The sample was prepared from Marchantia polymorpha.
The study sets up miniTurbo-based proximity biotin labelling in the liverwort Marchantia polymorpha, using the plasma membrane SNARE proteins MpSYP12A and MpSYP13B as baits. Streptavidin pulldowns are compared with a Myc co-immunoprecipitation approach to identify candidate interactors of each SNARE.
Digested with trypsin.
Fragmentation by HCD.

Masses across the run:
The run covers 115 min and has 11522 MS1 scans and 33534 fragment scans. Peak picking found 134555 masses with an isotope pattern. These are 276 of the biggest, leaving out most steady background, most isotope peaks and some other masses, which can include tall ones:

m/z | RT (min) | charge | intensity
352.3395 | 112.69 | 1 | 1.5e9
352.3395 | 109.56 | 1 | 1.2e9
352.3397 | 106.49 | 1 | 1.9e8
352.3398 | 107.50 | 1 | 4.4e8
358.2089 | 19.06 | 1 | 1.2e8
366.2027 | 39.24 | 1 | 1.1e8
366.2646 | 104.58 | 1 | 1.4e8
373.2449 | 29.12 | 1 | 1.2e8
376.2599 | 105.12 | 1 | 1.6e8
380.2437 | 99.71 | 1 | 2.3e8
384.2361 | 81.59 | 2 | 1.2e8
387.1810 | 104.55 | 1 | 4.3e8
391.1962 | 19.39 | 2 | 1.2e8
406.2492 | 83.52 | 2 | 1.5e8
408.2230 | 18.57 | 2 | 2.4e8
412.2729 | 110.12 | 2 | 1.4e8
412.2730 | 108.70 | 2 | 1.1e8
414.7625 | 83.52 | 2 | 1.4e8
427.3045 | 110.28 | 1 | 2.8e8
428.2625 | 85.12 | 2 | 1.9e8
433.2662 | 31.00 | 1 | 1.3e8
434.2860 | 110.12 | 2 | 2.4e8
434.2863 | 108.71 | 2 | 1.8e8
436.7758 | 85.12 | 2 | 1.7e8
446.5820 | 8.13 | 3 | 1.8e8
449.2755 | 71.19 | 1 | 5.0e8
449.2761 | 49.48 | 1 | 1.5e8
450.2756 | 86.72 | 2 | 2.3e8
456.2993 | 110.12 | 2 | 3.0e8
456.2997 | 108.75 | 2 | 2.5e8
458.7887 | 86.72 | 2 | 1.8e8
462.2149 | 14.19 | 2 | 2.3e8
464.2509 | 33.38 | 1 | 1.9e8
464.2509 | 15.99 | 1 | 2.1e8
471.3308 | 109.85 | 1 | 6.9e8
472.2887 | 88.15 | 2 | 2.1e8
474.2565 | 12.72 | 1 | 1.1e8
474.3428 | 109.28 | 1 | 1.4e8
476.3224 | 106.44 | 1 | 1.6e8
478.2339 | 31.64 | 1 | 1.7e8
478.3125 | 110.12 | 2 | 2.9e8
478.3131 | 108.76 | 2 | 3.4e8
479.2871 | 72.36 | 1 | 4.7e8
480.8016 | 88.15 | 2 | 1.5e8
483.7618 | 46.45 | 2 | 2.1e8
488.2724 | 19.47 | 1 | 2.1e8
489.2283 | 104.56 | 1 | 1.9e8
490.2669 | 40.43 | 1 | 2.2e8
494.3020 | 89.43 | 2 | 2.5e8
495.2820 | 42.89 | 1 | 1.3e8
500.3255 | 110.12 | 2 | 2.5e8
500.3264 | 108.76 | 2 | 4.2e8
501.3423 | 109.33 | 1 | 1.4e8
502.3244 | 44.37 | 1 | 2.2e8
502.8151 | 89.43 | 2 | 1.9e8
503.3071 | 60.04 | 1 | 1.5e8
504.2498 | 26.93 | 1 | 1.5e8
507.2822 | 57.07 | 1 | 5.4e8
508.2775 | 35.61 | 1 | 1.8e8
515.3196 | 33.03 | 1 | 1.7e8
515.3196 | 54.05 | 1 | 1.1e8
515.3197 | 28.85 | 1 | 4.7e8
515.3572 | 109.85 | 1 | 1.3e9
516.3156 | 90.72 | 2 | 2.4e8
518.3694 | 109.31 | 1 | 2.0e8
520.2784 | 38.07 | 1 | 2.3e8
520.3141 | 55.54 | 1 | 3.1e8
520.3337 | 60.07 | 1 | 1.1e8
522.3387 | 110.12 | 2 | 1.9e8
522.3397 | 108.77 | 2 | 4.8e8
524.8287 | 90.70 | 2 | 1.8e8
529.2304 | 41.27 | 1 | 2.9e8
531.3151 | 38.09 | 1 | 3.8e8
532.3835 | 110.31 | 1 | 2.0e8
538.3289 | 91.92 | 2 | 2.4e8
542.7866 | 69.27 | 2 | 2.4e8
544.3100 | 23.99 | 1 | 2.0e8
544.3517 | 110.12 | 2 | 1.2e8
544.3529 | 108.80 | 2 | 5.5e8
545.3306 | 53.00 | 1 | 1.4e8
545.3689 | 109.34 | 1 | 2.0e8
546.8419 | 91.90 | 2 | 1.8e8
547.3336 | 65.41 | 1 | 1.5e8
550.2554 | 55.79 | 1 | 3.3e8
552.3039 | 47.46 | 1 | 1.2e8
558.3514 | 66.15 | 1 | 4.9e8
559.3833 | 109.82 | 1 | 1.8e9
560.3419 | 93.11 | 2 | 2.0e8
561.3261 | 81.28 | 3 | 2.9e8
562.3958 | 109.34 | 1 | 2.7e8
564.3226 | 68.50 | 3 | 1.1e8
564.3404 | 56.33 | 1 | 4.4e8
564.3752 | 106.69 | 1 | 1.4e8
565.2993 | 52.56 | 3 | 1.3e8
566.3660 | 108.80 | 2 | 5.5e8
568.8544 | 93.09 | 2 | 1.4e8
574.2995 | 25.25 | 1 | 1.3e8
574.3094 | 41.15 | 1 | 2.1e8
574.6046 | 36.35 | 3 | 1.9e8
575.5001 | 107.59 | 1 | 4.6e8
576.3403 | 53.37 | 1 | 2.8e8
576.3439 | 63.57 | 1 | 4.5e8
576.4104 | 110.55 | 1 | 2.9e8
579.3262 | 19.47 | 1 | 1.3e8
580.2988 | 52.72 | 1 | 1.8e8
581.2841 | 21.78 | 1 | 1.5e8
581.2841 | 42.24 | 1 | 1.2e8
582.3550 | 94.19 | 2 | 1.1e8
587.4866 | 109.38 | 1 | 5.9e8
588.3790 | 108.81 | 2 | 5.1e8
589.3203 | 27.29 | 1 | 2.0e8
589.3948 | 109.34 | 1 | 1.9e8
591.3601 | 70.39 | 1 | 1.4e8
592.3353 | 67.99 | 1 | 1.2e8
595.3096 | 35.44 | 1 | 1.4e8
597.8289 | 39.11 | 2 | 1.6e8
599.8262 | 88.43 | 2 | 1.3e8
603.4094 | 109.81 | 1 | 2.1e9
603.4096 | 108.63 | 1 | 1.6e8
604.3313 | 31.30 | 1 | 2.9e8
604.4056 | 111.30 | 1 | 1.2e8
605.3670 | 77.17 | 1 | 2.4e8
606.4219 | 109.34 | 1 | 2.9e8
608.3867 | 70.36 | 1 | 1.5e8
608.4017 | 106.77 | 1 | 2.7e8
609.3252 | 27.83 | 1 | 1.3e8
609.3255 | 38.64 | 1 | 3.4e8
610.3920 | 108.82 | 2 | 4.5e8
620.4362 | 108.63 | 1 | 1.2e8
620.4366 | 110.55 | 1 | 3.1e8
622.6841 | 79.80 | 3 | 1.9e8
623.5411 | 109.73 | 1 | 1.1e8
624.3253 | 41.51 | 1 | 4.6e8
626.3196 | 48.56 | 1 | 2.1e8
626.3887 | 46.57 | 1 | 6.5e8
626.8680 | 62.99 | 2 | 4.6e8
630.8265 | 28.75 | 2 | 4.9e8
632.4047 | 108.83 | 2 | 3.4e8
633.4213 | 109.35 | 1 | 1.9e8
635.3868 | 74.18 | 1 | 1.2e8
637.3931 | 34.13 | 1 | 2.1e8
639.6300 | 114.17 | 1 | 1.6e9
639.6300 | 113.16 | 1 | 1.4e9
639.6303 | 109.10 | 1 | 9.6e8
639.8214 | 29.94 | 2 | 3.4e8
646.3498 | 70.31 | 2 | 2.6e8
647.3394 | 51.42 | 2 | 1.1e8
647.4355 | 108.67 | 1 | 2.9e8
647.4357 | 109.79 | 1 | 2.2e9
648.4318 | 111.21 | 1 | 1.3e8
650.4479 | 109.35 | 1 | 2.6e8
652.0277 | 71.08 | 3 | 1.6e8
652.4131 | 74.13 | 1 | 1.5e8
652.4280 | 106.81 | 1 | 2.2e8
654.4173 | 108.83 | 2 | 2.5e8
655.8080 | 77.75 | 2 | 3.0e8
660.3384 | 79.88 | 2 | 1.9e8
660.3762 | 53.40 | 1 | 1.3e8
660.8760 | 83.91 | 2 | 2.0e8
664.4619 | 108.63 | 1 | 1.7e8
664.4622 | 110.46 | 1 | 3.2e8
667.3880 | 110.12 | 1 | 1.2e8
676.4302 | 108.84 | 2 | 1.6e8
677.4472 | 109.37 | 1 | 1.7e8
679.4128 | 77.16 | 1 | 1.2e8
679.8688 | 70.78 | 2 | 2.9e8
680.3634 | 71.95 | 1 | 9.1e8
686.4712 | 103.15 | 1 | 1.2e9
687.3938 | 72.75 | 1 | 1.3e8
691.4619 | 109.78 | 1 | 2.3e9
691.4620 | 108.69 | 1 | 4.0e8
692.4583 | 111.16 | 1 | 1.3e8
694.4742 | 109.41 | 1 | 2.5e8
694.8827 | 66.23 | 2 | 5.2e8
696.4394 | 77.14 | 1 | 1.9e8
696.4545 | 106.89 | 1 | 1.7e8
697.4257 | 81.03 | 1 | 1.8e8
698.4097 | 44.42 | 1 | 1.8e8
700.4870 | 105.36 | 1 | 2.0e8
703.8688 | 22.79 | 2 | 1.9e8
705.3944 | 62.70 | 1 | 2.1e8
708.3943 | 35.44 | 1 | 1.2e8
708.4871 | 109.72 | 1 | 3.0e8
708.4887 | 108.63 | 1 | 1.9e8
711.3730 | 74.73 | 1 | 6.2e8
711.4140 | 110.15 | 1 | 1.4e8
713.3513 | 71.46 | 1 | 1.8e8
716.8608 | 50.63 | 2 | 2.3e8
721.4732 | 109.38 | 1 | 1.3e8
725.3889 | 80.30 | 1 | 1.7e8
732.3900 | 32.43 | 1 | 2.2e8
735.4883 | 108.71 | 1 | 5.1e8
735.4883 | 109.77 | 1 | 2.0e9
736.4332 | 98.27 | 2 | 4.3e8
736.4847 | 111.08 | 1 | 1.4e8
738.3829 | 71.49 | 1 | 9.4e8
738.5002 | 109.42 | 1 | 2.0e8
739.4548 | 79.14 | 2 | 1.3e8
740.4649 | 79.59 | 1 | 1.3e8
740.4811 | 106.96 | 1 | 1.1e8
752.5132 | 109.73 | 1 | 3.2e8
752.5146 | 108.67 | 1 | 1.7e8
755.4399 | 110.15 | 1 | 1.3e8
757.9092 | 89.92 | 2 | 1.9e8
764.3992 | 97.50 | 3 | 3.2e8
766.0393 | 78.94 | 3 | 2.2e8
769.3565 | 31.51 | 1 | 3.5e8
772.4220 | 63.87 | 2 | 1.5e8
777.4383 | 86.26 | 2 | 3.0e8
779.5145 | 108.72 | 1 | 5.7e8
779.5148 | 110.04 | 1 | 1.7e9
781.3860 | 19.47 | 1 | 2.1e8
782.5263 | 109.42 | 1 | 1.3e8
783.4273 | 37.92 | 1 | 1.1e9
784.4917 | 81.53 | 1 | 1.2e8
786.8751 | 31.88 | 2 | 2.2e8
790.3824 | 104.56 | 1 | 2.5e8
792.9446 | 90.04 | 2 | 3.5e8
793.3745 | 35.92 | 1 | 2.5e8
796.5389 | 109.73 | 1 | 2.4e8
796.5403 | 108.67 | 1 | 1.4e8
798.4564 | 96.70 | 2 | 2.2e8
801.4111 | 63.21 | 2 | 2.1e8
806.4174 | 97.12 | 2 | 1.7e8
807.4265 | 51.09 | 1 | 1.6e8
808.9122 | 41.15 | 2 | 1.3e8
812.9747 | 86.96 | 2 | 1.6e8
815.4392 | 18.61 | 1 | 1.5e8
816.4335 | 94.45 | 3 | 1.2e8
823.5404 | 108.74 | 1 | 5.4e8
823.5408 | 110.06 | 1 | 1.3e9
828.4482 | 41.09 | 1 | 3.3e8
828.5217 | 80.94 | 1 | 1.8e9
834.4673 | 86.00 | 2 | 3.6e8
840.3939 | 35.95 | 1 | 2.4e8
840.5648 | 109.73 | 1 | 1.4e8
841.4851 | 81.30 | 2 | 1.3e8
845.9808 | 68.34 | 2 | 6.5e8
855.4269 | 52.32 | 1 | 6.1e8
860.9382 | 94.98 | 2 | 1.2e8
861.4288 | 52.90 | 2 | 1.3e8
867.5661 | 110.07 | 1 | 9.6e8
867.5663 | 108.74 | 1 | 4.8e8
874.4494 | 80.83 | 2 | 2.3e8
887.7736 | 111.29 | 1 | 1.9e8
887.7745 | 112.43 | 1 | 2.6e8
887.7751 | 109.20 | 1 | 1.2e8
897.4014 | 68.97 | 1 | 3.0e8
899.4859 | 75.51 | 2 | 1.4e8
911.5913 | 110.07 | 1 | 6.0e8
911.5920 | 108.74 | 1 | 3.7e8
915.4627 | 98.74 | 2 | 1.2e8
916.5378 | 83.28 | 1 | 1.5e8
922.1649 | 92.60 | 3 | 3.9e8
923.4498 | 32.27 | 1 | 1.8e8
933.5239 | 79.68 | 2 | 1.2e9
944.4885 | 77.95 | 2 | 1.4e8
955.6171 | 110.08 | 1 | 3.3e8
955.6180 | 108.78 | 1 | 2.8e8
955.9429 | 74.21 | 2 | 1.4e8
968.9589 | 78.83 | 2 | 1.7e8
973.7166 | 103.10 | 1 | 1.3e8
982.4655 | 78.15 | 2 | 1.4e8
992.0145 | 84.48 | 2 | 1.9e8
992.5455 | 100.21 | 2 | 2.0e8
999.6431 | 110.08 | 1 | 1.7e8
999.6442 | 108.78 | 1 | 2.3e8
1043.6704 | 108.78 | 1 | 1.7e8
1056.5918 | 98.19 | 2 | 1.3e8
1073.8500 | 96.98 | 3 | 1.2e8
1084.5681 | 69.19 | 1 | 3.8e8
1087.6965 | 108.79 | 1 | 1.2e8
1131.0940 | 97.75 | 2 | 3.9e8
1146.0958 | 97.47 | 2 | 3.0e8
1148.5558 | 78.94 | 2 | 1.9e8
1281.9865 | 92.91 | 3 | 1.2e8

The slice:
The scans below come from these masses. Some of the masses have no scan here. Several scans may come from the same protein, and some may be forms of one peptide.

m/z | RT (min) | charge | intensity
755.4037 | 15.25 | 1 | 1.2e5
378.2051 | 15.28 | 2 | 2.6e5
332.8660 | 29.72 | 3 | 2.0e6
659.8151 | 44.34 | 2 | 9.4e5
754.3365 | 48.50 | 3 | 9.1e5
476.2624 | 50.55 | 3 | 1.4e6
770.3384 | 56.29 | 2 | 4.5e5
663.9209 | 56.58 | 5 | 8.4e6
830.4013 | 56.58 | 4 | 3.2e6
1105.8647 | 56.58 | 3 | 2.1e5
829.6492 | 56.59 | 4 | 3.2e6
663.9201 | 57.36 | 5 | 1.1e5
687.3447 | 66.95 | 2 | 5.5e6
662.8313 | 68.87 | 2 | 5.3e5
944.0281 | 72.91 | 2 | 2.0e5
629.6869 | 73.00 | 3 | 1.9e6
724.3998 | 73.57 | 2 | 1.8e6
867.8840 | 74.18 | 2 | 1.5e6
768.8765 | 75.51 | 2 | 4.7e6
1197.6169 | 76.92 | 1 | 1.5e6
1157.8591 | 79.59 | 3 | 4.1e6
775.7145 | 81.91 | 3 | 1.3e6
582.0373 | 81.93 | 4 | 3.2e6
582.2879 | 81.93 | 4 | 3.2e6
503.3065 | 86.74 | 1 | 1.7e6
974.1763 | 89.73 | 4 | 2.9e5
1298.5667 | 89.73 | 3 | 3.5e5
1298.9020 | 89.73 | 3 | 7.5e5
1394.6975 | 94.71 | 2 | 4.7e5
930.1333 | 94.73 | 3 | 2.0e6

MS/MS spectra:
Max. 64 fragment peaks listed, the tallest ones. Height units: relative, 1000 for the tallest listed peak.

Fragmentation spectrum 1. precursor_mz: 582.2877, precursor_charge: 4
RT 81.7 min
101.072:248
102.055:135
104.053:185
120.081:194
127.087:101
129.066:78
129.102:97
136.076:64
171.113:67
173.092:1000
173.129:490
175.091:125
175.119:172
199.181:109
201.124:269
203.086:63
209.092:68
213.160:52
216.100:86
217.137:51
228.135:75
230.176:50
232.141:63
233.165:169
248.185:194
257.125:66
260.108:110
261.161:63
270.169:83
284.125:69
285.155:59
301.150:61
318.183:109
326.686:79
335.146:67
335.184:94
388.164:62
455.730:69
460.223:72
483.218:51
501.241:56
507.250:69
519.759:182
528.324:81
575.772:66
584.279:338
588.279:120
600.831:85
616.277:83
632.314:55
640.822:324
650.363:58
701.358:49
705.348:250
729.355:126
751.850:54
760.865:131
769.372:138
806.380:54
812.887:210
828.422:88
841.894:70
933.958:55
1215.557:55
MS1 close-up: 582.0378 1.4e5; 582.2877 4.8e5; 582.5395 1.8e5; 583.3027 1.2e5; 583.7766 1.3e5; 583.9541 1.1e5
Annotation: 175.12 [y1]; 326.69 [y5++]; 455.73 [y7++]; 519.76 [y8++]; 584.28 [y9++]; 640.82 [y10++]; 705.35 [y11++]; 769.37 [y12++]; 812.89 [y13++]; 201.12 [b2]; 460.22 [b4]; 588.28 [b5]; 575.77 [y9-NH3++]; 632.31 [y10-NH3++]; 760.87 [y12-NH3++]; 173.13 [a2]; 388.16 [int. MQQ]; 101.07 [imm Q]; 102.06 [imm E]; 104.05 [imm M]
Potential peptides: {"SLMQQLSQELEQEESRPHR picked at isotope +1": "near certain"}
Source protein: RRM domain-containing protein (AXG93_4324s1470, A0A176W012)

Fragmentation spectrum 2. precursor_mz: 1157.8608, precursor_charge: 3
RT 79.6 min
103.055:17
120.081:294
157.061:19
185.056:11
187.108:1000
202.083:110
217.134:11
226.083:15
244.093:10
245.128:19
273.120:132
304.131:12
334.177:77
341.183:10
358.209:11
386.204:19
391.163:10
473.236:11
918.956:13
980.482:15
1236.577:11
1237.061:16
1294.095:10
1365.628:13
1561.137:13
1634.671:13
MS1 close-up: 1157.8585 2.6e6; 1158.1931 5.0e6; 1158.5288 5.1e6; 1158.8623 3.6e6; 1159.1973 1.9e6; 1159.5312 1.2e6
Annotation: 187.11 [y2]; 334.18 [y3]; 202.08 [b2]; 273.12 [b3]; 386.20 [b4]; 473.24 [b5]; 980.48 [b10]; 918.96 [b18++]; 1236.58 [b24++]; 1365.63 [b27++]; 185.06 [b2-NH3]; 245.13 [a3]; 358.21 [a4]; 120.08 [imm F]
Potential peptides: {"SNALSSSPHVNGTLDKLDGYNDADNSGFSSSFPA": "very likely"}
Source protein: RRM domain-containing protein (AXG93_4324s1470, A0A176W012)

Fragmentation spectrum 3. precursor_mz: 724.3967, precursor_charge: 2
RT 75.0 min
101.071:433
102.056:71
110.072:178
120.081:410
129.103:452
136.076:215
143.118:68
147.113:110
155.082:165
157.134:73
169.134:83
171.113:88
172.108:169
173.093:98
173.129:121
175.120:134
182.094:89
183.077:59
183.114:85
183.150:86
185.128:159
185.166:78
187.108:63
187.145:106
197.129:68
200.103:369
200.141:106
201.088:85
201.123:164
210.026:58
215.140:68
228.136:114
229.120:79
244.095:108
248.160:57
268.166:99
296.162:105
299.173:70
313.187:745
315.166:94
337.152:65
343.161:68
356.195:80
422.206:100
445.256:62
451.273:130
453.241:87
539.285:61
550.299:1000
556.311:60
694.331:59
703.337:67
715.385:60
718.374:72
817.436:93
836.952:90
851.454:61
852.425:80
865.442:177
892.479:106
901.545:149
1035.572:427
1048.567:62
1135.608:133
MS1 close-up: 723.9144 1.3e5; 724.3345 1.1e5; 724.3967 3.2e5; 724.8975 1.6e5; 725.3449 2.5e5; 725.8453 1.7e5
Annotation: 356.20 [y3]; 453.24 [y4]; 550.30 [y5]; 892.48 [y9]; 1048.57 [y11]; 1135.61 [y12]; 200.10 [b2]; 313.19 [b3]; 556.31 [b6]; 201.12 [y2-H2O]; 182.09 [b2-H2O]; 183.08 [b2-NH3]; 296.16 [b3-NH3]; 539.29 [b6-NH3]; 101.07 [a1]; 172.11 [a2]; 715.39 [parent-H2O++]; 143.12 [int. VA-CO]; 157.13 [int. AI-CO]; 171.11 [int. VA]; 185.13 [int. AI]; 228.14 [int. GVA]; 299.17 [int. GVAA]; 315.17 [int. SGVA]; 445.26 [int. LPPH]; 110.07 [imm H]
Potential peptides: {"QAISGVAASLPPHLS": "near certain"}
Source protein: RRM domain-containing protein (AXG93_4324s1470, A0A176W012)

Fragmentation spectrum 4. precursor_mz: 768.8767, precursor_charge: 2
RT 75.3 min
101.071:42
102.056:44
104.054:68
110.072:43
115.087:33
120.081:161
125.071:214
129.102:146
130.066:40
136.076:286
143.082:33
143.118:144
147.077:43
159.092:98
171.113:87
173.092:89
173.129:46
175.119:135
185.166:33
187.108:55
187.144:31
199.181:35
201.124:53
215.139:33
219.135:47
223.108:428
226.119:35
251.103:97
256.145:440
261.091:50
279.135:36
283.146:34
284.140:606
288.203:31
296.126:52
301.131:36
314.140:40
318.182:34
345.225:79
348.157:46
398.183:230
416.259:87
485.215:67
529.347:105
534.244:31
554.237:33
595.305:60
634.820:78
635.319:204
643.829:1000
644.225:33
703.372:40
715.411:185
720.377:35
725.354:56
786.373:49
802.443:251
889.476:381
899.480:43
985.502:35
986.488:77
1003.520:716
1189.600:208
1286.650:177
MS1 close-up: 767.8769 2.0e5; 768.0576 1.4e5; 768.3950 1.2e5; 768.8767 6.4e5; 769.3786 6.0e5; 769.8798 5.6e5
Annotation: 175.12 [y1]; 288.20 [y2]; 345.23 [y3]; 416.26 [y4]; 529.35 [y5]; 715.41 [y7]; 802.44 [y8]; 889.48 [y9]; 1003.52 [y10]; 1189.60 [y11]; 595.31 [y11++]; 1286.65 [y12]; 643.83 [y12++]; 251.10 [b2]; 348.16 [b3]; 985.50 [y10-H2O]; 986.49 [y10-NH3]; 634.82 [y12-H2O++]; 635.32 [y12-NH3++]; 223.11 [a2]; 143.12 [int. GL-CO]; 171.11 [int. GL]; 256.15 [int. PW-CO]; 284.14 [int. PW]; 301.13 [int. WN]; 398.18 [int. PWN]; 485.22 [int. PWNS]; 102.06 [imm E]; 136.08 [imm Y]; 159.09 [imm W]
Potential peptides: {"SYPWNSSGEIAGLR": "near certain"}
Source protein: RRM domain-containing protein (AXG93_4324s1470, A0A176W012)

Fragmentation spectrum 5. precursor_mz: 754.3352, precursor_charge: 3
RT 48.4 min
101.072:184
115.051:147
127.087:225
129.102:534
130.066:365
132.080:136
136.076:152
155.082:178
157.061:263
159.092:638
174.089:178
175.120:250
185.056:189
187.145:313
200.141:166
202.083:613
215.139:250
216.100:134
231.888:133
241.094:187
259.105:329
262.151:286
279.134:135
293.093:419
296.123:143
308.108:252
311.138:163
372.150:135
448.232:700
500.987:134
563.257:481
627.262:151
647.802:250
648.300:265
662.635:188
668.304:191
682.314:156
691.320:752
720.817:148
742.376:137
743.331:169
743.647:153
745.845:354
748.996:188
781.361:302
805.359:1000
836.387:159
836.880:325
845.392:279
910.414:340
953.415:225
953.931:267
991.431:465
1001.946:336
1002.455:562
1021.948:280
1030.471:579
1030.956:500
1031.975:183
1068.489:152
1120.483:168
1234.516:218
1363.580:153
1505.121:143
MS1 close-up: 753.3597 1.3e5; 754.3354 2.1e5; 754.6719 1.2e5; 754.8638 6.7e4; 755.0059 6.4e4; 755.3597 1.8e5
Annotation: 175.12 [y1]; 262.15 [y2]; 448.23 [y3]; 563.26 [y4]; 691.32 [y5]; 805.36 [y6]; 991.43 [y7]; 1120.48 [y8]; 1234.52 [y9]; 745.85 [y11++]; 781.36 [y12++]; 845.39 [y13++]; 953.42 [y15++]; 1001.95 [y16++]; 668.30 [y16+++]; 1030.47 [y17++]; 202.08 [b2]; 259.11 [b3]; 836.39 [y13-H2O++]; 836.88 [y13-NH3++]; 1021.95 [y17-NH3++]; 185.06 [b2-NH3]; 241.09 [b3-H2O]; 174.09 [a2]; 127.09 [int. GP-CO]; 155.08 [int. GP]; 200.14 [int. AK]; 372.15 [int. QNE]; 101.07 [imm Q]; 159.09 [imm W]; 1002.46 [y16++ isotope]
Potential peptides: {"SNGPSEQAKQNEWNQDWSR": "near certain"}
Source protein: RRM domain-containing protein (AXG93_4324s1470, A0A176W012)

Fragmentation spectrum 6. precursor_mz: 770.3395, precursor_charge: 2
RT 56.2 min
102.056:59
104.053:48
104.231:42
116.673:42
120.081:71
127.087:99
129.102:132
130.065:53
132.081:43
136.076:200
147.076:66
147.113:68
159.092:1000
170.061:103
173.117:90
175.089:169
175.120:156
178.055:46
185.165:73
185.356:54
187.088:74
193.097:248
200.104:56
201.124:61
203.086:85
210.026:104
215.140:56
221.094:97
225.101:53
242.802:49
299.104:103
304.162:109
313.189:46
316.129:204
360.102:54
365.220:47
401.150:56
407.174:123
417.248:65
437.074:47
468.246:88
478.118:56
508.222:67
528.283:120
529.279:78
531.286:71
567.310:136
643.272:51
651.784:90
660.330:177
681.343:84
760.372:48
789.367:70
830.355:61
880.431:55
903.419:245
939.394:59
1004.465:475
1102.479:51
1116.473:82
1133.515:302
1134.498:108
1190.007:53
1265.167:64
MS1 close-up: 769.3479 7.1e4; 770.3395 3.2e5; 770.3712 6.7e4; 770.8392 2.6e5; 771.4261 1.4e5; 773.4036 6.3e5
Annotation: 175.12 [y1]; 304.16 [y2]; 417.25 [y3]; 531.29 [y4]; 660.33 [y5]; 789.37 [y6]; 903.42 [y7]; 1004.47 [y8]; 1133.52 [y9]; 221.09 [b2]; 407.17 [b3]; 1116.47 [y9-NH3]; 651.78 [y10-NH3++]; 193.10 [a2]; 316.13 [int. WE]; 102.06 [imm E]; 136.08 [imm Y]; 159.09 [imm W]
Potential peptides: {"GYWETNEENLER": "near certain"}
Source protein: magnesium chelatase (AXG93_2210s1010, A0A176VWT1)

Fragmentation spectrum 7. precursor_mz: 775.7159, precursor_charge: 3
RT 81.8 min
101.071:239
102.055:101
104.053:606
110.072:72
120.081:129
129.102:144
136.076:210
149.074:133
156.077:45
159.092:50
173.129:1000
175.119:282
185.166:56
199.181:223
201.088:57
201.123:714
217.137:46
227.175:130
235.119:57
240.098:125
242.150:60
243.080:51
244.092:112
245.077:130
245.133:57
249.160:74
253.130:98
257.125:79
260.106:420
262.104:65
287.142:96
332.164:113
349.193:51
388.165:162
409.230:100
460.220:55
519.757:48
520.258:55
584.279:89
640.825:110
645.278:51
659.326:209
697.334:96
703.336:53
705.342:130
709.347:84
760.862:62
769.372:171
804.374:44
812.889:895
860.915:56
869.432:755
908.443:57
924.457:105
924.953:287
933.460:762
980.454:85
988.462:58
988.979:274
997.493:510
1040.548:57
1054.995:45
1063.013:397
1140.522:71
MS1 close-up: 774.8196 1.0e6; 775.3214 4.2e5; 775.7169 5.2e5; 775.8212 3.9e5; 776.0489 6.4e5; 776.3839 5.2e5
Annotation: 175.12 [y1]; 409.23 [y3]; 519.76 [y8++]; 584.28 [y9++]; 640.83 [y10++]; 705.34 [y11++]; 769.37 [y12++]; 812.89 [y13++]; 869.43 [y14++]; 933.46 [y15++]; 997.49 [y16++]; 1063.01 [y17++]; 201.12 [b2]; 332.16 [b3]; 460.22 [b4]; 760.86 [y12-NH3++]; 804.37 [y13-NH3++]; 860.92 [y14-NH3++]; 924.46 [y15-H2O++]; 924.95 [y15-NH3++]; 988.98 [y16-NH3++]; 173.13 [a2]; 217.14 [int. LM-CO]; 235.12 [int. PH]; 242.15 [int. QL]; 245.13 [int. LM]; 257.13 [int. QQ]; 260.11 [int. MQ]; 388.17 [int. MQQ]; 101.07 [imm Q]; 102.06 [imm E]; 104.05 [imm M]; 110.07 [imm H]; 520.26 [y8++ isotope]
Potential peptides: {"SLMQQLSQELEQEESRPHR": "near certain"}
Source protein: RRM domain-containing protein (AXG93_4324s1470, A0A176W012)

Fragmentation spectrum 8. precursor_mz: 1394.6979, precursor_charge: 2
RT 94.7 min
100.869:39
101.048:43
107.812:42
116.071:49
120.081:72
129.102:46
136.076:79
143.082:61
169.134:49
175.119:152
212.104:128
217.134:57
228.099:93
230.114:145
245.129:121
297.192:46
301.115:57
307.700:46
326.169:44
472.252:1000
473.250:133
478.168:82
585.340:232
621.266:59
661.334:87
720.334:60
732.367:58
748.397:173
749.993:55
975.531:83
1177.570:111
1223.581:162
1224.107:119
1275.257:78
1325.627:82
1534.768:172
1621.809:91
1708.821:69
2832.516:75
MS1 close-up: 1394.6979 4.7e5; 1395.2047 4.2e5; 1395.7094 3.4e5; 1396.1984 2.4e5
Annotation: 175.12 [y1]; 472.25 [y4]; 585.34 [y5]; 748.40 [y6]; 975.53 [y8]; 1177.57 [y10]; 1534.77 [y13]; 1621.81 [y14]; 1708.82 [y15]; 1223.58 [y22++]; 143.08 [b2]; 230.11 [b3]; 212.10 [b3-H2O]; 732.37 [b7-H2O]; 217.13 [int. PF-CO]; 245.13 [int. PF]; 120.08 [imm F]; 136.08 [imm Y]
Potential peptides: {"AASLPFYGSSVSSPLFSDNIYLPAER": "very likely"}
Source protein: RRM domain-containing protein (AXG93_4324s1470, A0A176W012)

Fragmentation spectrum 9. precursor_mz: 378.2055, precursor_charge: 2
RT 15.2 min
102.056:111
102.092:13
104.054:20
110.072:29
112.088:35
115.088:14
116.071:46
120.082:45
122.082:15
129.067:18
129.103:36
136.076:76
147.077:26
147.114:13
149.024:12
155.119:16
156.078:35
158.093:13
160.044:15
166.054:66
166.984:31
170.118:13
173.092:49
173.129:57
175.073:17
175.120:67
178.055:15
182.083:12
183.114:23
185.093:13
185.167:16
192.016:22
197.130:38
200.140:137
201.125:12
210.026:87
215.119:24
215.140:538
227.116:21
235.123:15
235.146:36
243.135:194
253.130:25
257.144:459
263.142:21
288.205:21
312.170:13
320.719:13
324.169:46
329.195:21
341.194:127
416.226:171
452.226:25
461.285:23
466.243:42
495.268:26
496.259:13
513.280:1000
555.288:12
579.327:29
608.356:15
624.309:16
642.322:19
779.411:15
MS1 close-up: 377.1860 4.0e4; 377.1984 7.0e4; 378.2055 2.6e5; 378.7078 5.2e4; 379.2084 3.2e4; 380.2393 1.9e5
Annotation: 173.09 [y2]; 329.20 [y3]; 416.23 [y4]; 513.28 [y5]; 257.14 [y5++]; 642.32 [y6]; 243.14 [b2]; 312.17 [y3-NH3]; 495.27 [y5-H2O]; 624.31 [y6-H2O]; 215.14 [a2]; 185.09 [int. PS]; 341.19 [int. PSR]; 102.06 [imm E]; 112.09 [imm R-NH3]
Potential peptides: {"LEPSRPG": "near certain"}
Source protein: RRM domain-containing protein (AXG93_4324s1470, A0A176W012)

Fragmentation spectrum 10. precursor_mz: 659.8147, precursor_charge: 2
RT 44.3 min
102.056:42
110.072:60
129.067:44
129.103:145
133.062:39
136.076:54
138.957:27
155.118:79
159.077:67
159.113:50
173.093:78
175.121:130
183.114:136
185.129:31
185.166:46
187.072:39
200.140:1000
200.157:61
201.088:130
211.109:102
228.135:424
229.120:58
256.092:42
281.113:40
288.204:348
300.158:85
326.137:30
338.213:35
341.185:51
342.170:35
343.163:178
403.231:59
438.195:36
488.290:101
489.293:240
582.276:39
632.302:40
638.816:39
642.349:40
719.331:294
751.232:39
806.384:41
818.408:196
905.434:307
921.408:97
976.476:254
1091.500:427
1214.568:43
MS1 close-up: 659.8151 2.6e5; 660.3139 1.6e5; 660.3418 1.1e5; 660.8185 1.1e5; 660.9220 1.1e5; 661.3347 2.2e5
Annotation: 175.12 [y1]; 288.20 [y2]; 403.23 [y3]; 632.30 [y5]; 719.33 [y6]; 818.41 [y7]; 905.43 [y8]; 976.48 [y9]; 1091.50 [y10]; 228.14 [b2]; 343.16 [b3]; 211.11 [b2-NH3]; 326.14 [b3-NH3]; 200.14 [a2]; 159.08 [int. AS]; 187.07 [int. DA]; 229.12 [int. LD]; 300.16 [int. LDA]
Potential peptides: {"NLDASVSNDDLR": "near certain"}
Source protein: RRM domain-containing protein (AXG93_4324s1470, A0A176W012)

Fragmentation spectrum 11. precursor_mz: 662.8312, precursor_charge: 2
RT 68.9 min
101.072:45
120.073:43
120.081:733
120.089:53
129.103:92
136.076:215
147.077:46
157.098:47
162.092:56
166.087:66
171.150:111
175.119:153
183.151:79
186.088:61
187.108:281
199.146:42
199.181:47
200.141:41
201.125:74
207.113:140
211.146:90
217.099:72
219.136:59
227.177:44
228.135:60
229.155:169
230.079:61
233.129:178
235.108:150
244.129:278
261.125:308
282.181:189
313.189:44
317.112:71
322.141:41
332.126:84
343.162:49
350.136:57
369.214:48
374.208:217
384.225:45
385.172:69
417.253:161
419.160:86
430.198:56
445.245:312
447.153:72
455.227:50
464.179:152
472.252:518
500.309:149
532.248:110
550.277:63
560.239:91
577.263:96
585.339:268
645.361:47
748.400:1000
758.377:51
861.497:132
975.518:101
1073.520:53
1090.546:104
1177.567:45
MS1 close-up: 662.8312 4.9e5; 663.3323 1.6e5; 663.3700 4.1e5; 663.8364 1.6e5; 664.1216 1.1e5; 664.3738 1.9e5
Against scan 8, the neutral mass is about 1463.73 Da lighter. Shared peaks include that scan's y1, y4, y5 and y6.
Annotation: 175.12 [y1]; 472.25 [y4]; 585.34 [y5]; 748.40 [y6]; 1090.55 [y9]; 235.11 [b2]; 350.14 [b3]; 464.18 [b4]; 577.26 [b5]; 455.23 [y4-NH3]; 1073.52 [y9-NH3]; 217.10 [b2-H2O]; 332.13 [b3-H2O]; 447.15 [b4-NH3]; 560.24 [b5-NH3]; 207.11 [a2]; 322.14 [a3]; 183.15 [int. LP-CO]; 200.14 [int. NI-CO]; 211.15 [int. LP]; 228.14 [int. NI]; 230.08 [int. DN]; 282.18 [int. LPA]; 317.11 [int. SDN]; 343.16 [int. DNI]; 374.21 [int. YLP]; 445.25 [int. YLPA]; 120.08 [imm F]; 136.08 [imm Y]
Potential peptides: {"FSDNIYLPAER": "near certain"}
Source protein: RRM domain-containing protein (AXG93_4324s1470, A0A176W012)

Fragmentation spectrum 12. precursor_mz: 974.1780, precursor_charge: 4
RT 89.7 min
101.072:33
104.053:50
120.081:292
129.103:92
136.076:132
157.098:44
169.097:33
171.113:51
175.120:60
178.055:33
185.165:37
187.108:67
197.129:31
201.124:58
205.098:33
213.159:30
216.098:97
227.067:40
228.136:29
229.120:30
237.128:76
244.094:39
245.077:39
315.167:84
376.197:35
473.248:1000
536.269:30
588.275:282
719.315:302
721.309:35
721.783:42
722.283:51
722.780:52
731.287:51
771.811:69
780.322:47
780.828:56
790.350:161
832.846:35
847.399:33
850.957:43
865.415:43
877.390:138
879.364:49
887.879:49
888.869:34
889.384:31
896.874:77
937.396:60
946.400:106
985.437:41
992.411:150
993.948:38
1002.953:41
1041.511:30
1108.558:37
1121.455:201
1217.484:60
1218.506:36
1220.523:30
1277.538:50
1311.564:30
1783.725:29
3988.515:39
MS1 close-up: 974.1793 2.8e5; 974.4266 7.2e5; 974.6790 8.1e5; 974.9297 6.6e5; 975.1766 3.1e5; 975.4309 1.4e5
Annotation: 175.12 [y1]; 376.20 [y3]; 473.25 [y4]; 237.13 [y4++]; 588.28 [y5]; 719.32 [y6]; 790.35 [y7]; 877.39 [y8]; 992.41 [y9]; 1121.46 [y10]; 1220.52 [y11]; 1277.54 [y12]; 1217.48 [b12]; 832.85 [b17++]; 896.87 [b18++]; 946.40 [b19++]; 1002.95 [b20++]; 731.29 [b15-NH3++]; 780.32 [b16-H2O++]; 887.88 [b18-H2O++]; 937.40 [b19-H2O++]; 993.95 [b20-H2O++]; 129.10 [int. GV-CO]; 157.10 [int. GV]; 169.10 [int. SV-H2O]; 185.17 [int. VL-CO]; 187.11 [int. SV]; 201.12 [int. LS]; 205.10 [int. FG]; 213.16 [int. VL]; 216.10 [int. SQ]; 227.07 [int. ED-H2O]; 228.14 [int. QV]; 229.12 [int. LD]; 245.08 [int. ED]; 315.17 [int. VSQ]; 101.07 [imm Q]; 104.05 [imm M]; 120.08 [imm F]; 136.08 [imm Y]; 780.83 [b16-H2O++ isotope]
Potential peptides: {"SDGNSNGHLDGYSSSVSQVLSSSFGFGVEDSAMDPSNR": "very likely"}
Source protein: RRM domain-containing protein (AXG93_4324s1470, A0A176W012)

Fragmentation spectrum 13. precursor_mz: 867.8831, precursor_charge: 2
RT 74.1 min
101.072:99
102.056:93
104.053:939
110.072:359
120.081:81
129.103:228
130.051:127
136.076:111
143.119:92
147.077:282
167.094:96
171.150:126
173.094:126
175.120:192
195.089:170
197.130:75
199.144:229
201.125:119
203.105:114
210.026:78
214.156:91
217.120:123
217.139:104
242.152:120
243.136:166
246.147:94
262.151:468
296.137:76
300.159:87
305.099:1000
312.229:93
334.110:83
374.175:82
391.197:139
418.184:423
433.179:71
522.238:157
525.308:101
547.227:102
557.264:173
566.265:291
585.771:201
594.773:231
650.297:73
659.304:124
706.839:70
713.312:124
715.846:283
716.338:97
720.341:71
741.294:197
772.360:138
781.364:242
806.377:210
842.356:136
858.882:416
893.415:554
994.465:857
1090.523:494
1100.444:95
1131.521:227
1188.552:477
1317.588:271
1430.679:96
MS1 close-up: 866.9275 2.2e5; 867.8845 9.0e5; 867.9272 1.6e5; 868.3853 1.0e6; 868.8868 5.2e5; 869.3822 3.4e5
Annotation: 175.12 [y1]; 262.15 [y2]; 391.20 [y3]; 522.24 [y4]; 806.38 [y7]; 893.42 [y8]; 994.47 [y9]; 1131.52 [y10]; 566.27 [y10++]; 1188.55 [y11]; 594.77 [y11++]; 1317.59 [y12]; 659.30 [y12++]; 1430.68 [y13]; 715.85 [y13++]; 781.36 [y14++]; 305.10 [b2]; 418.18 [b3]; 547.23 [b4]; 741.29 [b6]; 842.36 [b7]; 1100.44 [b10]; 557.26 [y10-H2O++]; 585.77 [y11-H2O++]; 650.30 [y12-H2O++]; 706.84 [y13-H2O++]; 772.36 [y14-H2O++]; 713.31 [a6]; 858.88 [parent-H2O++]; 167.09 [int. GH-CO]; 195.09 [int. GH]; 243.14 [int. LE]; 296.14 [int. GHT]; 374.18 [int. MLE]; 102.06 [imm E]; 104.05 [imm M]; 110.07 [imm H]
Potential peptides: {"(ac)-MMLEGHTSGNIMESR": "near certain"}
Source protein: RRM domain-containing protein (AXG93_4324s1470, A0A176W012)

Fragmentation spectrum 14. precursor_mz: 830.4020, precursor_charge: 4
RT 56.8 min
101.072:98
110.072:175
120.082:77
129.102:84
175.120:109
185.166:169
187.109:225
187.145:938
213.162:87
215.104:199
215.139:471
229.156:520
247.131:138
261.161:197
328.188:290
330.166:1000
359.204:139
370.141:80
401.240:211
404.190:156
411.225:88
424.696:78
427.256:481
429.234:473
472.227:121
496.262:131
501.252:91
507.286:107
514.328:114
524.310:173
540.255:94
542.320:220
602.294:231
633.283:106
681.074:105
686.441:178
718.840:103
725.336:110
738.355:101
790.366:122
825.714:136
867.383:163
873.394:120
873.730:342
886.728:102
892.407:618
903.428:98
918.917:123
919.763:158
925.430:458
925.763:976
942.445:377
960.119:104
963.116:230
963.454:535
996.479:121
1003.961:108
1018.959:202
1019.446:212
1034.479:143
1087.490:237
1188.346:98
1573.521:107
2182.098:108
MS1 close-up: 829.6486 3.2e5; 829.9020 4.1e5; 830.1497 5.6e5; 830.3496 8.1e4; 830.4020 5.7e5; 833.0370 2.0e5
Annotation: 175.12 [y1]; 359.20 [y3]; 496.26 [y4]; 942.45 [y8]; 540.26 [y9++]; 633.28 [y11++]; 790.37 [y15++]; 1018.96 [y21++]; 1087.49 [y22++]; 725.34 [y22+++]; 873.39 [y27+++]; 892.41 [y28+++]; 925.43 [y29+++]; 963.12 [y30+++]; 1034.48 [y32+++]; 215.14 [b2]; 330.17 [b3]; 429.23 [b4]; 542.32 [b5]; 411.23 [b4-H2O]; 524.31 [b5-H2O]; 187.15 [a2]; 401.24 [a4]; 514.33 [a5]; 185.17 [int. VL-CO]; 187.11 [int. SV]; 213.16 [int. VL]; 215.10 [int. DV]; 328.19 [int. LDV]; 427.26 [int. DVLV]; 101.07 [imm Q]; 110.07 [imm H]; 873.73 [y27+++ isotope]; 925.76 [y29+++ isotope]; 963.45 [y30+++ isotope]
Potential peptides: {"TLDVLVGGSATQHGGSNAAGSVAGEHPYGEHPSR picked at isotope +3": "very likely"}
Source protein: RRM domain-containing protein (AXG93_4324s1470, A0A176W012)

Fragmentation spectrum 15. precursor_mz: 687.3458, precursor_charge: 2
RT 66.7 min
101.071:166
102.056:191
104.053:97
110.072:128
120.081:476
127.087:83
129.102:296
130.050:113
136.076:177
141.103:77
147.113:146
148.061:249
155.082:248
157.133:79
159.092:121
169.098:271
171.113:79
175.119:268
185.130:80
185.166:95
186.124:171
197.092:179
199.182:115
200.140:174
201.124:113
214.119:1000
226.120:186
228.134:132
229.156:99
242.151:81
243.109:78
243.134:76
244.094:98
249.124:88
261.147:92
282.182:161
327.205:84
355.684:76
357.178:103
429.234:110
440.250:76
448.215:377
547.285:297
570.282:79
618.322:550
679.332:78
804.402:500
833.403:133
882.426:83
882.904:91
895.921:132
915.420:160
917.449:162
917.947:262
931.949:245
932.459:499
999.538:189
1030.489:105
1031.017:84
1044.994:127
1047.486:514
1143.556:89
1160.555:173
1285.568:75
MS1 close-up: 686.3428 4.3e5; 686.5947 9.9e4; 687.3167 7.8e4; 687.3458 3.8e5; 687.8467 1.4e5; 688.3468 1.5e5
Annotation: 175.12 [y1]; 448.22 [y4]; 547.29 [y5]; 618.32 [y6]; 804.40 [y7]; 932.46 [y8]; 1047.49 [y9]; 214.12 [b2]; 327.21 [b3]; 570.28 [b5]; 1143.56 [y10-NH3]; 197.09 [b2-NH3]; 186.12 [a2]; 171.11 [int. AV]; 200.14 [int. NI-CO]; 228.13 [int. NI]; 244.09 [int. DQ]; 357.18 [int. IDQ]; 101.07 [imm Q]; 102.06 [imm E]; 159.09 [imm W]
Potential peptides: {"VNIDQWAVGSER": "near certain"}
Source protein: RRM domain-containing protein (AXG93_4324s1470, A0A176W012)

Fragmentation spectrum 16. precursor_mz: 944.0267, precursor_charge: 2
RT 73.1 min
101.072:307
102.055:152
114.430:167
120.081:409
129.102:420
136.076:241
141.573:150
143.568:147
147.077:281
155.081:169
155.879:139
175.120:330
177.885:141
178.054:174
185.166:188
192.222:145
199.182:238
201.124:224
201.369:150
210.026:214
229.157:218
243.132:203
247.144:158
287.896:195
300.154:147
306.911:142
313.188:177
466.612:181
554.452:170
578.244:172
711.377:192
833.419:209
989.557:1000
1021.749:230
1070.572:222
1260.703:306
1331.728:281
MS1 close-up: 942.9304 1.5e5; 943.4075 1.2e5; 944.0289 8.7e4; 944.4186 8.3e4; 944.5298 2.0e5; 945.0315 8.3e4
Relative to scan 3, the neutral mass is about 439.26 Da heavier. Recurring here: scan 3's b3. Shifted by that mass: that scan's y5 to 989.56 (y9 here), y9 to 1331.73 (y13 here).
Annotation: 175.12 [y1]; 989.56 [y9]; 1260.70 [y12]; 1331.73 [y13]; 313.19 [b3]; 101.07 [a1]
Potential peptides: {"QAISGVAASLPPHLSSPVR": "very likely"}
Source protein: RRM domain-containing protein (AXG93_4324s1470, A0A176W012)

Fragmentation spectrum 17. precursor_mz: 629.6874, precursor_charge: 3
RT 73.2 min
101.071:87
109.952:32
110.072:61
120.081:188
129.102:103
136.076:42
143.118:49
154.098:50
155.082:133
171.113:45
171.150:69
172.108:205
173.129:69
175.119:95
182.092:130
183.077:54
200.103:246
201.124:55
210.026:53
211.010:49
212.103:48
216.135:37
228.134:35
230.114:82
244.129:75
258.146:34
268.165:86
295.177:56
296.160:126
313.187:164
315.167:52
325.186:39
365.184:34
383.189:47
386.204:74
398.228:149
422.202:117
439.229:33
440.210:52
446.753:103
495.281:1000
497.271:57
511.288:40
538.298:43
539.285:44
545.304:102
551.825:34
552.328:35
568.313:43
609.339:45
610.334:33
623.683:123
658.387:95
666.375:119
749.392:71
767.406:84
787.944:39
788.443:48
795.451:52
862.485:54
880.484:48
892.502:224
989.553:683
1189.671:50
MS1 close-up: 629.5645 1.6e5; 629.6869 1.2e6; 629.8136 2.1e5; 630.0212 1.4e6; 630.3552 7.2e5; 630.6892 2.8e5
Same neutral mass as scan 16, in a different charge state and at about the same time. The peaks in common include scan 16's b3, y1 and y9.
Annotation: 175.12 [y1]; 545.30 [y5]; 658.39 [y6]; 795.45 [y7]; 398.23 [y7++]; 892.50 [y8]; 446.75 [y8++]; 989.55 [y9]; 495.28 [y9++]; 551.83 [y10++]; 1189.67 [y11]; 666.38 [y13++]; 787.94 [y16++]; 200.10 [b2]; 313.19 [b3]; 182.09 [b2-H2O]; 183.08 [b2-NH3]; 295.18 [b3-H2O]; 296.16 [b3-NH3]; 383.19 [b4-NH3]; 439.23 [b5-H2O]; 440.21 [b5-NH3]; 538.30 [b6-H2O]; 539.29 [b6-NH3]; 609.34 [b7-H2O]; 767.41 [b9-H2O]; 880.48 [b10-H2O]; 101.07 [a1]; 172.11 [a2]; 623.68 [parent-H2O+++]; 143.12 [int. VA-CO]; 171.11 [int. VA]; 173.13 [int. IS-CO]; 201.12 [int. IS]; 212.10 [int. AAS-H2O]; 228.13 [int. GVA]; 230.11 [int. AAS]; 244.13 [int. SGV]; 258.15 [int. ISG]; 315.17 [int. SGVA]; 110.07 [imm H]; 552.33 [y10++ isotope]; 788.44 [y16++ isotope]
Potential peptides: {"QAISGVAASLPPHLSSPVR": "near certain"}
Source protein: RRM domain-containing protein (AXG93_4324s1470, A0A176W012)

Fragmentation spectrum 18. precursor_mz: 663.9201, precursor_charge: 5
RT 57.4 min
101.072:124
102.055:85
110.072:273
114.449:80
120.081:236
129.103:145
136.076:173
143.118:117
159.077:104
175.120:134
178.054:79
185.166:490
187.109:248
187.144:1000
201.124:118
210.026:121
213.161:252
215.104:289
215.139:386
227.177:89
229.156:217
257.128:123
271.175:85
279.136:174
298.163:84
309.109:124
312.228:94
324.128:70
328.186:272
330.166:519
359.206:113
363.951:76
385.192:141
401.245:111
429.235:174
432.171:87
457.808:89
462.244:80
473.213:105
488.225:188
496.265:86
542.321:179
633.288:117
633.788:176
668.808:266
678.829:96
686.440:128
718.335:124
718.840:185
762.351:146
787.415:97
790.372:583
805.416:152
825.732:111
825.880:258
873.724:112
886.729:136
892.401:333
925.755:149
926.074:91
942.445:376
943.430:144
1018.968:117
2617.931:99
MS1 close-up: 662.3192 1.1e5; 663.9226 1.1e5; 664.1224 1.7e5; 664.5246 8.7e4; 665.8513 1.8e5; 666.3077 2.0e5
Annotation: 175.12 [y1]; 359.21 [y3]; 496.27 [y4]; 942.45 [y8]; 633.29 [y11++]; 668.81 [y12++]; 718.34 [y13++]; 790.37 [y15++]; 825.88 [y16++]; 1018.97 [y21++]; 892.40 [y28+++]; 215.14 [b2]; 330.17 [b3]; 429.24 [b4]; 542.32 [b5]; 187.14 [a2]; 159.08 [int. SA]; 185.17 [int. VL-CO]; 187.11 [int. SV]; 213.16 [int. VL]; 215.10 [int. DV]; 312.23 [int. VLV]; 328.19 [int. LDV]; 101.07 [imm Q]; 102.06 [imm E]; 110.07 [imm H]; 136.08 [imm Y]; 633.79 [y11++ isotope]; 718.84 [y13++ isotope]
Potential peptides: {"TLDVLVGGSATQHGGSNAAGSVAGEHPYGEHPSR": "very likely"}
Source protein: RRM domain-containing protein (AXG93_4324s1470, A0A176W012)

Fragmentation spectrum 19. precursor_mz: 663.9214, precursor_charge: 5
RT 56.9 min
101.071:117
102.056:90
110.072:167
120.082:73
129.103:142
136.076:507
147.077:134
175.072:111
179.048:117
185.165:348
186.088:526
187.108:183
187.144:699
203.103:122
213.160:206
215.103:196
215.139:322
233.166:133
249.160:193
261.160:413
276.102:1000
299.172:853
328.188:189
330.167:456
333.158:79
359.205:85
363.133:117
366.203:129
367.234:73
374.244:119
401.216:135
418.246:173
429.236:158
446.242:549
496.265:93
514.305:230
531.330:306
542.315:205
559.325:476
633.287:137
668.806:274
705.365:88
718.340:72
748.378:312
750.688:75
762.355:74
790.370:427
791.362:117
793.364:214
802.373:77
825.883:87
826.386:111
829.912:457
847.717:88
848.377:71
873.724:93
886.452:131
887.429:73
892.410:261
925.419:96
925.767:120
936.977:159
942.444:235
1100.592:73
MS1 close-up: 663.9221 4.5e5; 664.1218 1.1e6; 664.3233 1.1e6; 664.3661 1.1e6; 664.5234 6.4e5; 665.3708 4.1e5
The same precursor as scan 18. Recurring here: that scan's y4, y8, y11++, y12++, y13++, y15++, y16++ and y28+++.
Annotation: 359.21 [y3]; 496.27 [y4]; 942.44 [y8]; 633.29 [y11++]; 668.81 [y12++]; 718.34 [y13++]; 790.37 [y15++]; 825.88 [y16++]; 892.41 [y28+++]; 925.42 [y29+++]; 215.14 [b2]; 330.17 [b3]; 429.24 [b4]; 542.32 [b5]; 333.16 [y6-NH3++]; 187.14 [a2]; 328.19 [int. LDV]; 101.07 [imm Q]; 102.06 [imm E]; 110.07 [imm H]; 136.08 [imm Y]; 826.39 [y16++ isotope]
Potential peptides: {"TLDVLVGGSATQHGGSNAAGSVAGEHPYGEHPSR": "very likely"}
Source protein: RRM domain-containing protein (AXG93_4324s1470, A0A176W012)

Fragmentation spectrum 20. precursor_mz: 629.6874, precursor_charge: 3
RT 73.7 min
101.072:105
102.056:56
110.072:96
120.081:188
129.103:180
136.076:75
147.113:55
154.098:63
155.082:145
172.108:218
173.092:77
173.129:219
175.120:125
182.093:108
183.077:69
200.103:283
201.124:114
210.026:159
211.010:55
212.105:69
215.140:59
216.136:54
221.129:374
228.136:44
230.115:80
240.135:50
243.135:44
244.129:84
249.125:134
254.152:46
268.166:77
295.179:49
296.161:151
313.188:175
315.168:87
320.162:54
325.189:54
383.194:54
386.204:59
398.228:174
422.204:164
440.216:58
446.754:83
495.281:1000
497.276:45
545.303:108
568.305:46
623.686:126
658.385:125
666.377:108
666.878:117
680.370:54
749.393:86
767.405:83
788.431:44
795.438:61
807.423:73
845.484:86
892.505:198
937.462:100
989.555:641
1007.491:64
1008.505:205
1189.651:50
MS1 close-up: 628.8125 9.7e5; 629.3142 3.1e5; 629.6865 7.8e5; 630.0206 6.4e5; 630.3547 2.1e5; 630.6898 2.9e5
Same precursor as scan 17. The peaks in common include scan 17's y6, y7, y7++, y8, y8++, y9, y9++ and y13++.
Annotation: 175.12 [y1]; 545.30 [y5]; 658.39 [y6]; 795.44 [y7]; 398.23 [y7++]; 892.51 [y8]; 446.75 [y8++]; 989.56 [y9]; 495.28 [y9++]; 666.38 [y13++]; 200.10 [b2]; 313.19 [b3]; 221.13 [y4-NH3++]; 182.09 [b2-H2O]; 183.08 [b2-NH3]; 295.18 [b3-H2O]; 296.16 [b3-NH3]; 383.19 [b4-NH3]; 440.22 [b5-NH3]; 680.37 [b8-H2O]; 767.41 [b9-H2O]; 101.07 [a1]; 172.11 [a2]; 623.69 [parent-H2O+++]; 173.13 [int. IS-CO]; 201.12 [int. IS]; 212.11 [int. AAS-H2O]; 228.14 [int. GVA]; 230.12 [int. AAS]; 244.13 [int. SGV]; 315.17 [int. SGVA]; 110.07 [imm H]; 666.88 [y13++ isotope]
Potential peptides: {"QAISGVAASLPPHLSSPVR": "near certain"}
Source protein: RRM domain-containing protein (AXG93_4324s1470, A0A176W012)

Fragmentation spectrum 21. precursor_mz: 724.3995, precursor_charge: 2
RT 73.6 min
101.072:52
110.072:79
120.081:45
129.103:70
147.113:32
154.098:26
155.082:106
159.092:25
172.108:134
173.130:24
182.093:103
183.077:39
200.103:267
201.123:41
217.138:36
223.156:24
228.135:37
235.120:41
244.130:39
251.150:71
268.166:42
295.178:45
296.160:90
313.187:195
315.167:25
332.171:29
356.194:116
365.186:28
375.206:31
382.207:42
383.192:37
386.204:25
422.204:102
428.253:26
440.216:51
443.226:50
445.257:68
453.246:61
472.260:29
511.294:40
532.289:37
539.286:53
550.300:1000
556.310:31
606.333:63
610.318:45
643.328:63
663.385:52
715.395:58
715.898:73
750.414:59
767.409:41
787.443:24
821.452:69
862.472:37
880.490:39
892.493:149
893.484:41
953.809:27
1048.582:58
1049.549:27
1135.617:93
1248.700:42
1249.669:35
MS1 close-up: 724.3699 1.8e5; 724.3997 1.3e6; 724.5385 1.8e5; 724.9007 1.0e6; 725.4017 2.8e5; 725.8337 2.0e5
The same precursor as scan 3. The peaks in common include scan 3's b3, b6, y3, y4, y5, y9, y11 and y12.
Annotation: 356.19 [y3]; 453.25 [y4]; 550.30 [y5]; 663.39 [y6]; 750.41 [y7]; 821.45 [y8]; 892.49 [y9]; 1048.58 [y11]; 1135.62 [y12]; 1248.70 [y13]; 200.10 [b2]; 313.19 [b3]; 556.31 [b6]; 201.12 [y2-H2O]; 532.29 [y5-H2O]; 182.09 [b2-H2O]; 183.08 [b2-NH3]; 295.18 [b3-H2O]; 296.16 [b3-NH3]; 382.21 [b4-H2O]; 383.19 [b4-NH3]; 440.22 [b5-NH3]; 539.29 [b6-NH3]; 610.32 [b7-NH3]; 767.41 [b9-H2O]; 880.49 [b10-H2O]; 606.33 [b13-H2O++]; 101.07 [a1]; 172.11 [a2]; 715.40 [parent-H2O++]; 223.16 [int. HL-CO]; 228.14 [int. GVA]; 235.12 [int. PH]; 244.13 [int. SGV]; 251.15 [int. HL]; 315.17 [int. SGVA]; 332.17 [int. PPH]; 445.26 [int. LPPH]; 110.07 [imm H]; 715.90 [parent-H2O++ isotope]
Potential peptides: {"QAISGVAASLPPHLS": "near certain"}
Source protein: RRM domain-containing protein (AXG93_4324s1470, A0A176W012)

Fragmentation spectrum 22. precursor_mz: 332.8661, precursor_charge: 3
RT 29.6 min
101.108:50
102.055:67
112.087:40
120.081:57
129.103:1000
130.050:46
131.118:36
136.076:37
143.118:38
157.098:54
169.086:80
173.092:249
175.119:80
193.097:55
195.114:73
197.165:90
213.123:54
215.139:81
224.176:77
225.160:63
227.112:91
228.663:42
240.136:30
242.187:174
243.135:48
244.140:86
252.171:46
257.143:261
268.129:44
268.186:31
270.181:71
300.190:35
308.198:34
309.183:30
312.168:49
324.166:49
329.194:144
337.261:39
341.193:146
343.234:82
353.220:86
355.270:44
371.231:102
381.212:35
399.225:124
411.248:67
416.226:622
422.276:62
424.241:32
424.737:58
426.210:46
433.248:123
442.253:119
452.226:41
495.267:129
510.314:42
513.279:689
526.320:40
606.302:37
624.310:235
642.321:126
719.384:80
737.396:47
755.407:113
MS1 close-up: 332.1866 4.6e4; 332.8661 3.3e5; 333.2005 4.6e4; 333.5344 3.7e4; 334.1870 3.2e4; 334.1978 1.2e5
Compared with scan 9, this peptide measures about 241.18 Da heavier. Shared peaks include scan 9's y2, y3, y4, y5, y5++ and y6.
Annotation: 173.09 [y2]; 329.19 [y3]; 416.23 [y4]; 513.28 [y5]; 257.14 [y5++]; 642.32 [y6]; 755.41 [y7]; 442.25 [y8++]; 242.19 [b2]; 355.27 [b3]; 312.17 [y3-NH3]; 495.27 [y5-H2O]; 624.31 [y6-H2O]; 737.40 [y7-H2O]; 433.25 [y8-H2O++]; 224.18 [b2-H2O]; 225.16 [b2-NH3]; 337.26 [b3-H2O]; 215.14 [int. LE-CO]; 243.14 [int. LE]; 244.14 [int. SR]; 341.19 [int. PSR]; 353.22 [int. KLE-H2O]; 371.23 [int. KLE]; 101.11 [imm K]; 102.06 [imm E]; 112.09 [imm R-NH3]
Potential peptides: {"IKLEPSRPG": "near certain"}
Source protein: RRM domain-containing protein (AXG93_4324s1470, A0A176W012)

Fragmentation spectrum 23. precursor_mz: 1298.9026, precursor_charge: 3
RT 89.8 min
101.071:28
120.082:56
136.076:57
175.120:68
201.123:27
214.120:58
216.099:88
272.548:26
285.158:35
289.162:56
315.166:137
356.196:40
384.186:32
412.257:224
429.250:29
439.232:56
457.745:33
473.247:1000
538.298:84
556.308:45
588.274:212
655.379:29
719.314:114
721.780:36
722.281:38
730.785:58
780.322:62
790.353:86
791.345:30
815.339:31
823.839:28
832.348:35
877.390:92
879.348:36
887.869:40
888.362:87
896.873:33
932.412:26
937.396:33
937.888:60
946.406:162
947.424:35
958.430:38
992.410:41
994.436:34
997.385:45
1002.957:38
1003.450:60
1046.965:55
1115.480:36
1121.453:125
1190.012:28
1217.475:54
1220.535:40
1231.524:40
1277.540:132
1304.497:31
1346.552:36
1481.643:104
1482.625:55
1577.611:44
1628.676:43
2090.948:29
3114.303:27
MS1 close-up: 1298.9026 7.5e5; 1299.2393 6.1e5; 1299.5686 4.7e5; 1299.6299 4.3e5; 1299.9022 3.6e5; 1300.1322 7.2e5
Annotation: 175.12 [y1]; 289.16 [y2]; 473.25 [y4]; 588.27 [y5]; 719.31 [y6]; 790.35 [y7]; 877.39 [y8]; 992.41 [y9]; 1121.45 [y10]; 1220.54 [y11]; 1277.54 [y12]; 1481.64 [y14]; 997.39 [b10]; 1217.48 [b12]; 1304.50 [b13]; 896.87 [b18++]; 946.41 [b19++]; 1002.96 [b20++]; 730.79 [b15-H2O++]; 780.32 [b16-H2O++]; 823.84 [b17-H2O++]; 887.87 [b18-H2O++]; 888.36 [b18-NH3++]; 937.40 [b19-H2O++]; 937.89 [b19-NH3++]; 994.44 [b20-NH3++]; 201.12 [int. LS]; 216.10 [int. SQ]; 315.17 [int. VSQ]; 101.07 [imm Q]; 120.08 [imm F]; 136.08 [imm Y]
Potential peptides: {"SDGNSNGHLDGYSSSVSQVLSSSFGFGVEDSAMDPSNR picked at isotope +1": "near certain"}
Source protein: RRM domain-containing protein (AXG93_4324s1470, A0A176W012)

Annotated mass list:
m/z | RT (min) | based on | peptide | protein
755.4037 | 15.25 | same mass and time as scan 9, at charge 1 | LEPSRPG | RRM domain-containing protein (A0A176W012)
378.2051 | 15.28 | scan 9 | LEPSRPG | RRM domain-containing protein (A0A176W012)
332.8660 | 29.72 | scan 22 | IKLEPSRPG | RRM domain-containing protein (A0A176W012)
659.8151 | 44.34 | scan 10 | NLDASVSNDDLR | RRM domain-containing protein (A0A176W012)
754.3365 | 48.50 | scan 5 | SNGPSEQAKQNEWNQDWSR | RRM domain-containing protein (A0A176W012)
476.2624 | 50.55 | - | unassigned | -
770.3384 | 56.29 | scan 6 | GYWETNEENLER | magnesium chelatase (A0A176VWT1)
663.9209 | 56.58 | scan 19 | TLDVLVGGSATQHGGSNAAGSVAGEHPYGEHPSR | RRM domain-containing protein (A0A176W012)
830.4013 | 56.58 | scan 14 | TLDVLVGGSATQHGGSNAAGSVAGEHPYGEHPSR picked at isotope +3 | RRM domain-containing protein (A0A176W012)
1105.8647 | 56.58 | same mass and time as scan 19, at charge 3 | TLDVLVGGSATQHGGSNAAGSVAGEHPYGEHPSR | RRM domain-containing protein (A0A176W012)
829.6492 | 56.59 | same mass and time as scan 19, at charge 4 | TLDVLVGGSATQHGGSNAAGSVAGEHPYGEHPSR | RRM domain-containing protein (A0A176W012)
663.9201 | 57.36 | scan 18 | TLDVLVGGSATQHGGSNAAGSVAGEHPYGEHPSR | RRM domain-containing protein (A0A176W012)
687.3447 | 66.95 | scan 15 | VNIDQWAVGSER | RRM domain-containing protein (A0A176W012)
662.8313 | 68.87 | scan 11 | FSDNIYLPAER | RRM domain-containing protein (A0A176W012)
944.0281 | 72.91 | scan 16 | QAISGVAASLPPHLSSPVR | RRM domain-containing protein (A0A176W012)
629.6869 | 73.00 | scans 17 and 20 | QAISGVAASLPPHLSSPVR | RRM domain-containing protein (A0A176W012)
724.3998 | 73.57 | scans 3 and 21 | QAISGVAASLPPHLS | RRM domain-containing protein (A0A176W012)
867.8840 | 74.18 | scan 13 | (ac)-MMLEGHTSGNIMESR | RRM domain-containing protein (A0A176W012)
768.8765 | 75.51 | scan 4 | SYPWNSSGEIAGLR | RRM domain-containing protein (A0A176W012)
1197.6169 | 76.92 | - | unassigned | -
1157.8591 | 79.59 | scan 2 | SNALSSSPHVNGTLDKLDGYNDADNSGFSSSFPA | RRM domain-containing protein (A0A176W012)
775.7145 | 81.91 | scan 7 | SLMQQLSQELEQEESRPHR | RRM domain-containing protein (A0A176W012)
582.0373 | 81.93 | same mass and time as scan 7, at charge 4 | SLMQQLSQELEQEESRPHR | RRM domain-containing protein (A0A176W012)
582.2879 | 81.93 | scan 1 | SLMQQLSQELEQEESRPHR picked at isotope +1 | RRM domain-containing protein (A0A176W012)
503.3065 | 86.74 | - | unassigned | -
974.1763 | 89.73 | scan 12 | SDGNSNGHLDGYSSSVSQVLSSSFGFGVEDSAMDPSNR | RRM domain-containing protein (A0A176W012)
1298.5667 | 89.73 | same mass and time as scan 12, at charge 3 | SDGNSNGHLDGYSSSVSQVLSSSFGFGVEDSAMDPSNR | RRM domain-containing protein (A0A176W012)
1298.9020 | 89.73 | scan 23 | SDGNSNGHLDGYSSSVSQVLSSSFGFGVEDSAMDPSNR picked at isotope +1 | RRM domain-containing protein (A0A176W012)
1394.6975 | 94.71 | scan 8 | AASLPFYGSSVSSPLFSDNIYLPAER | RRM domain-containing protein (A0A176W012)
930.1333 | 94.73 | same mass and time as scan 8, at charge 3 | AASLPFYGSSVSSPLFSDNIYLPAER | RRM domain-containing protein (A0A176W012)

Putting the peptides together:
- Scans 1, 2, 3, 4, 5, 7, 8, 9, 10, 11, 12, 13, 14, 15, 16, 17, 18, 19, 20, 21, 22 and 23: 15 peptides of RRM domain-containing protein (AXG93_4324s1470, A0A176W012). These scans cover residues 1-15, 24-49, 56-93, 99-117, 124-135, 141-188, 295-328, 366-377, 426-434, 439-457 and 528-546 of its 1025 residues.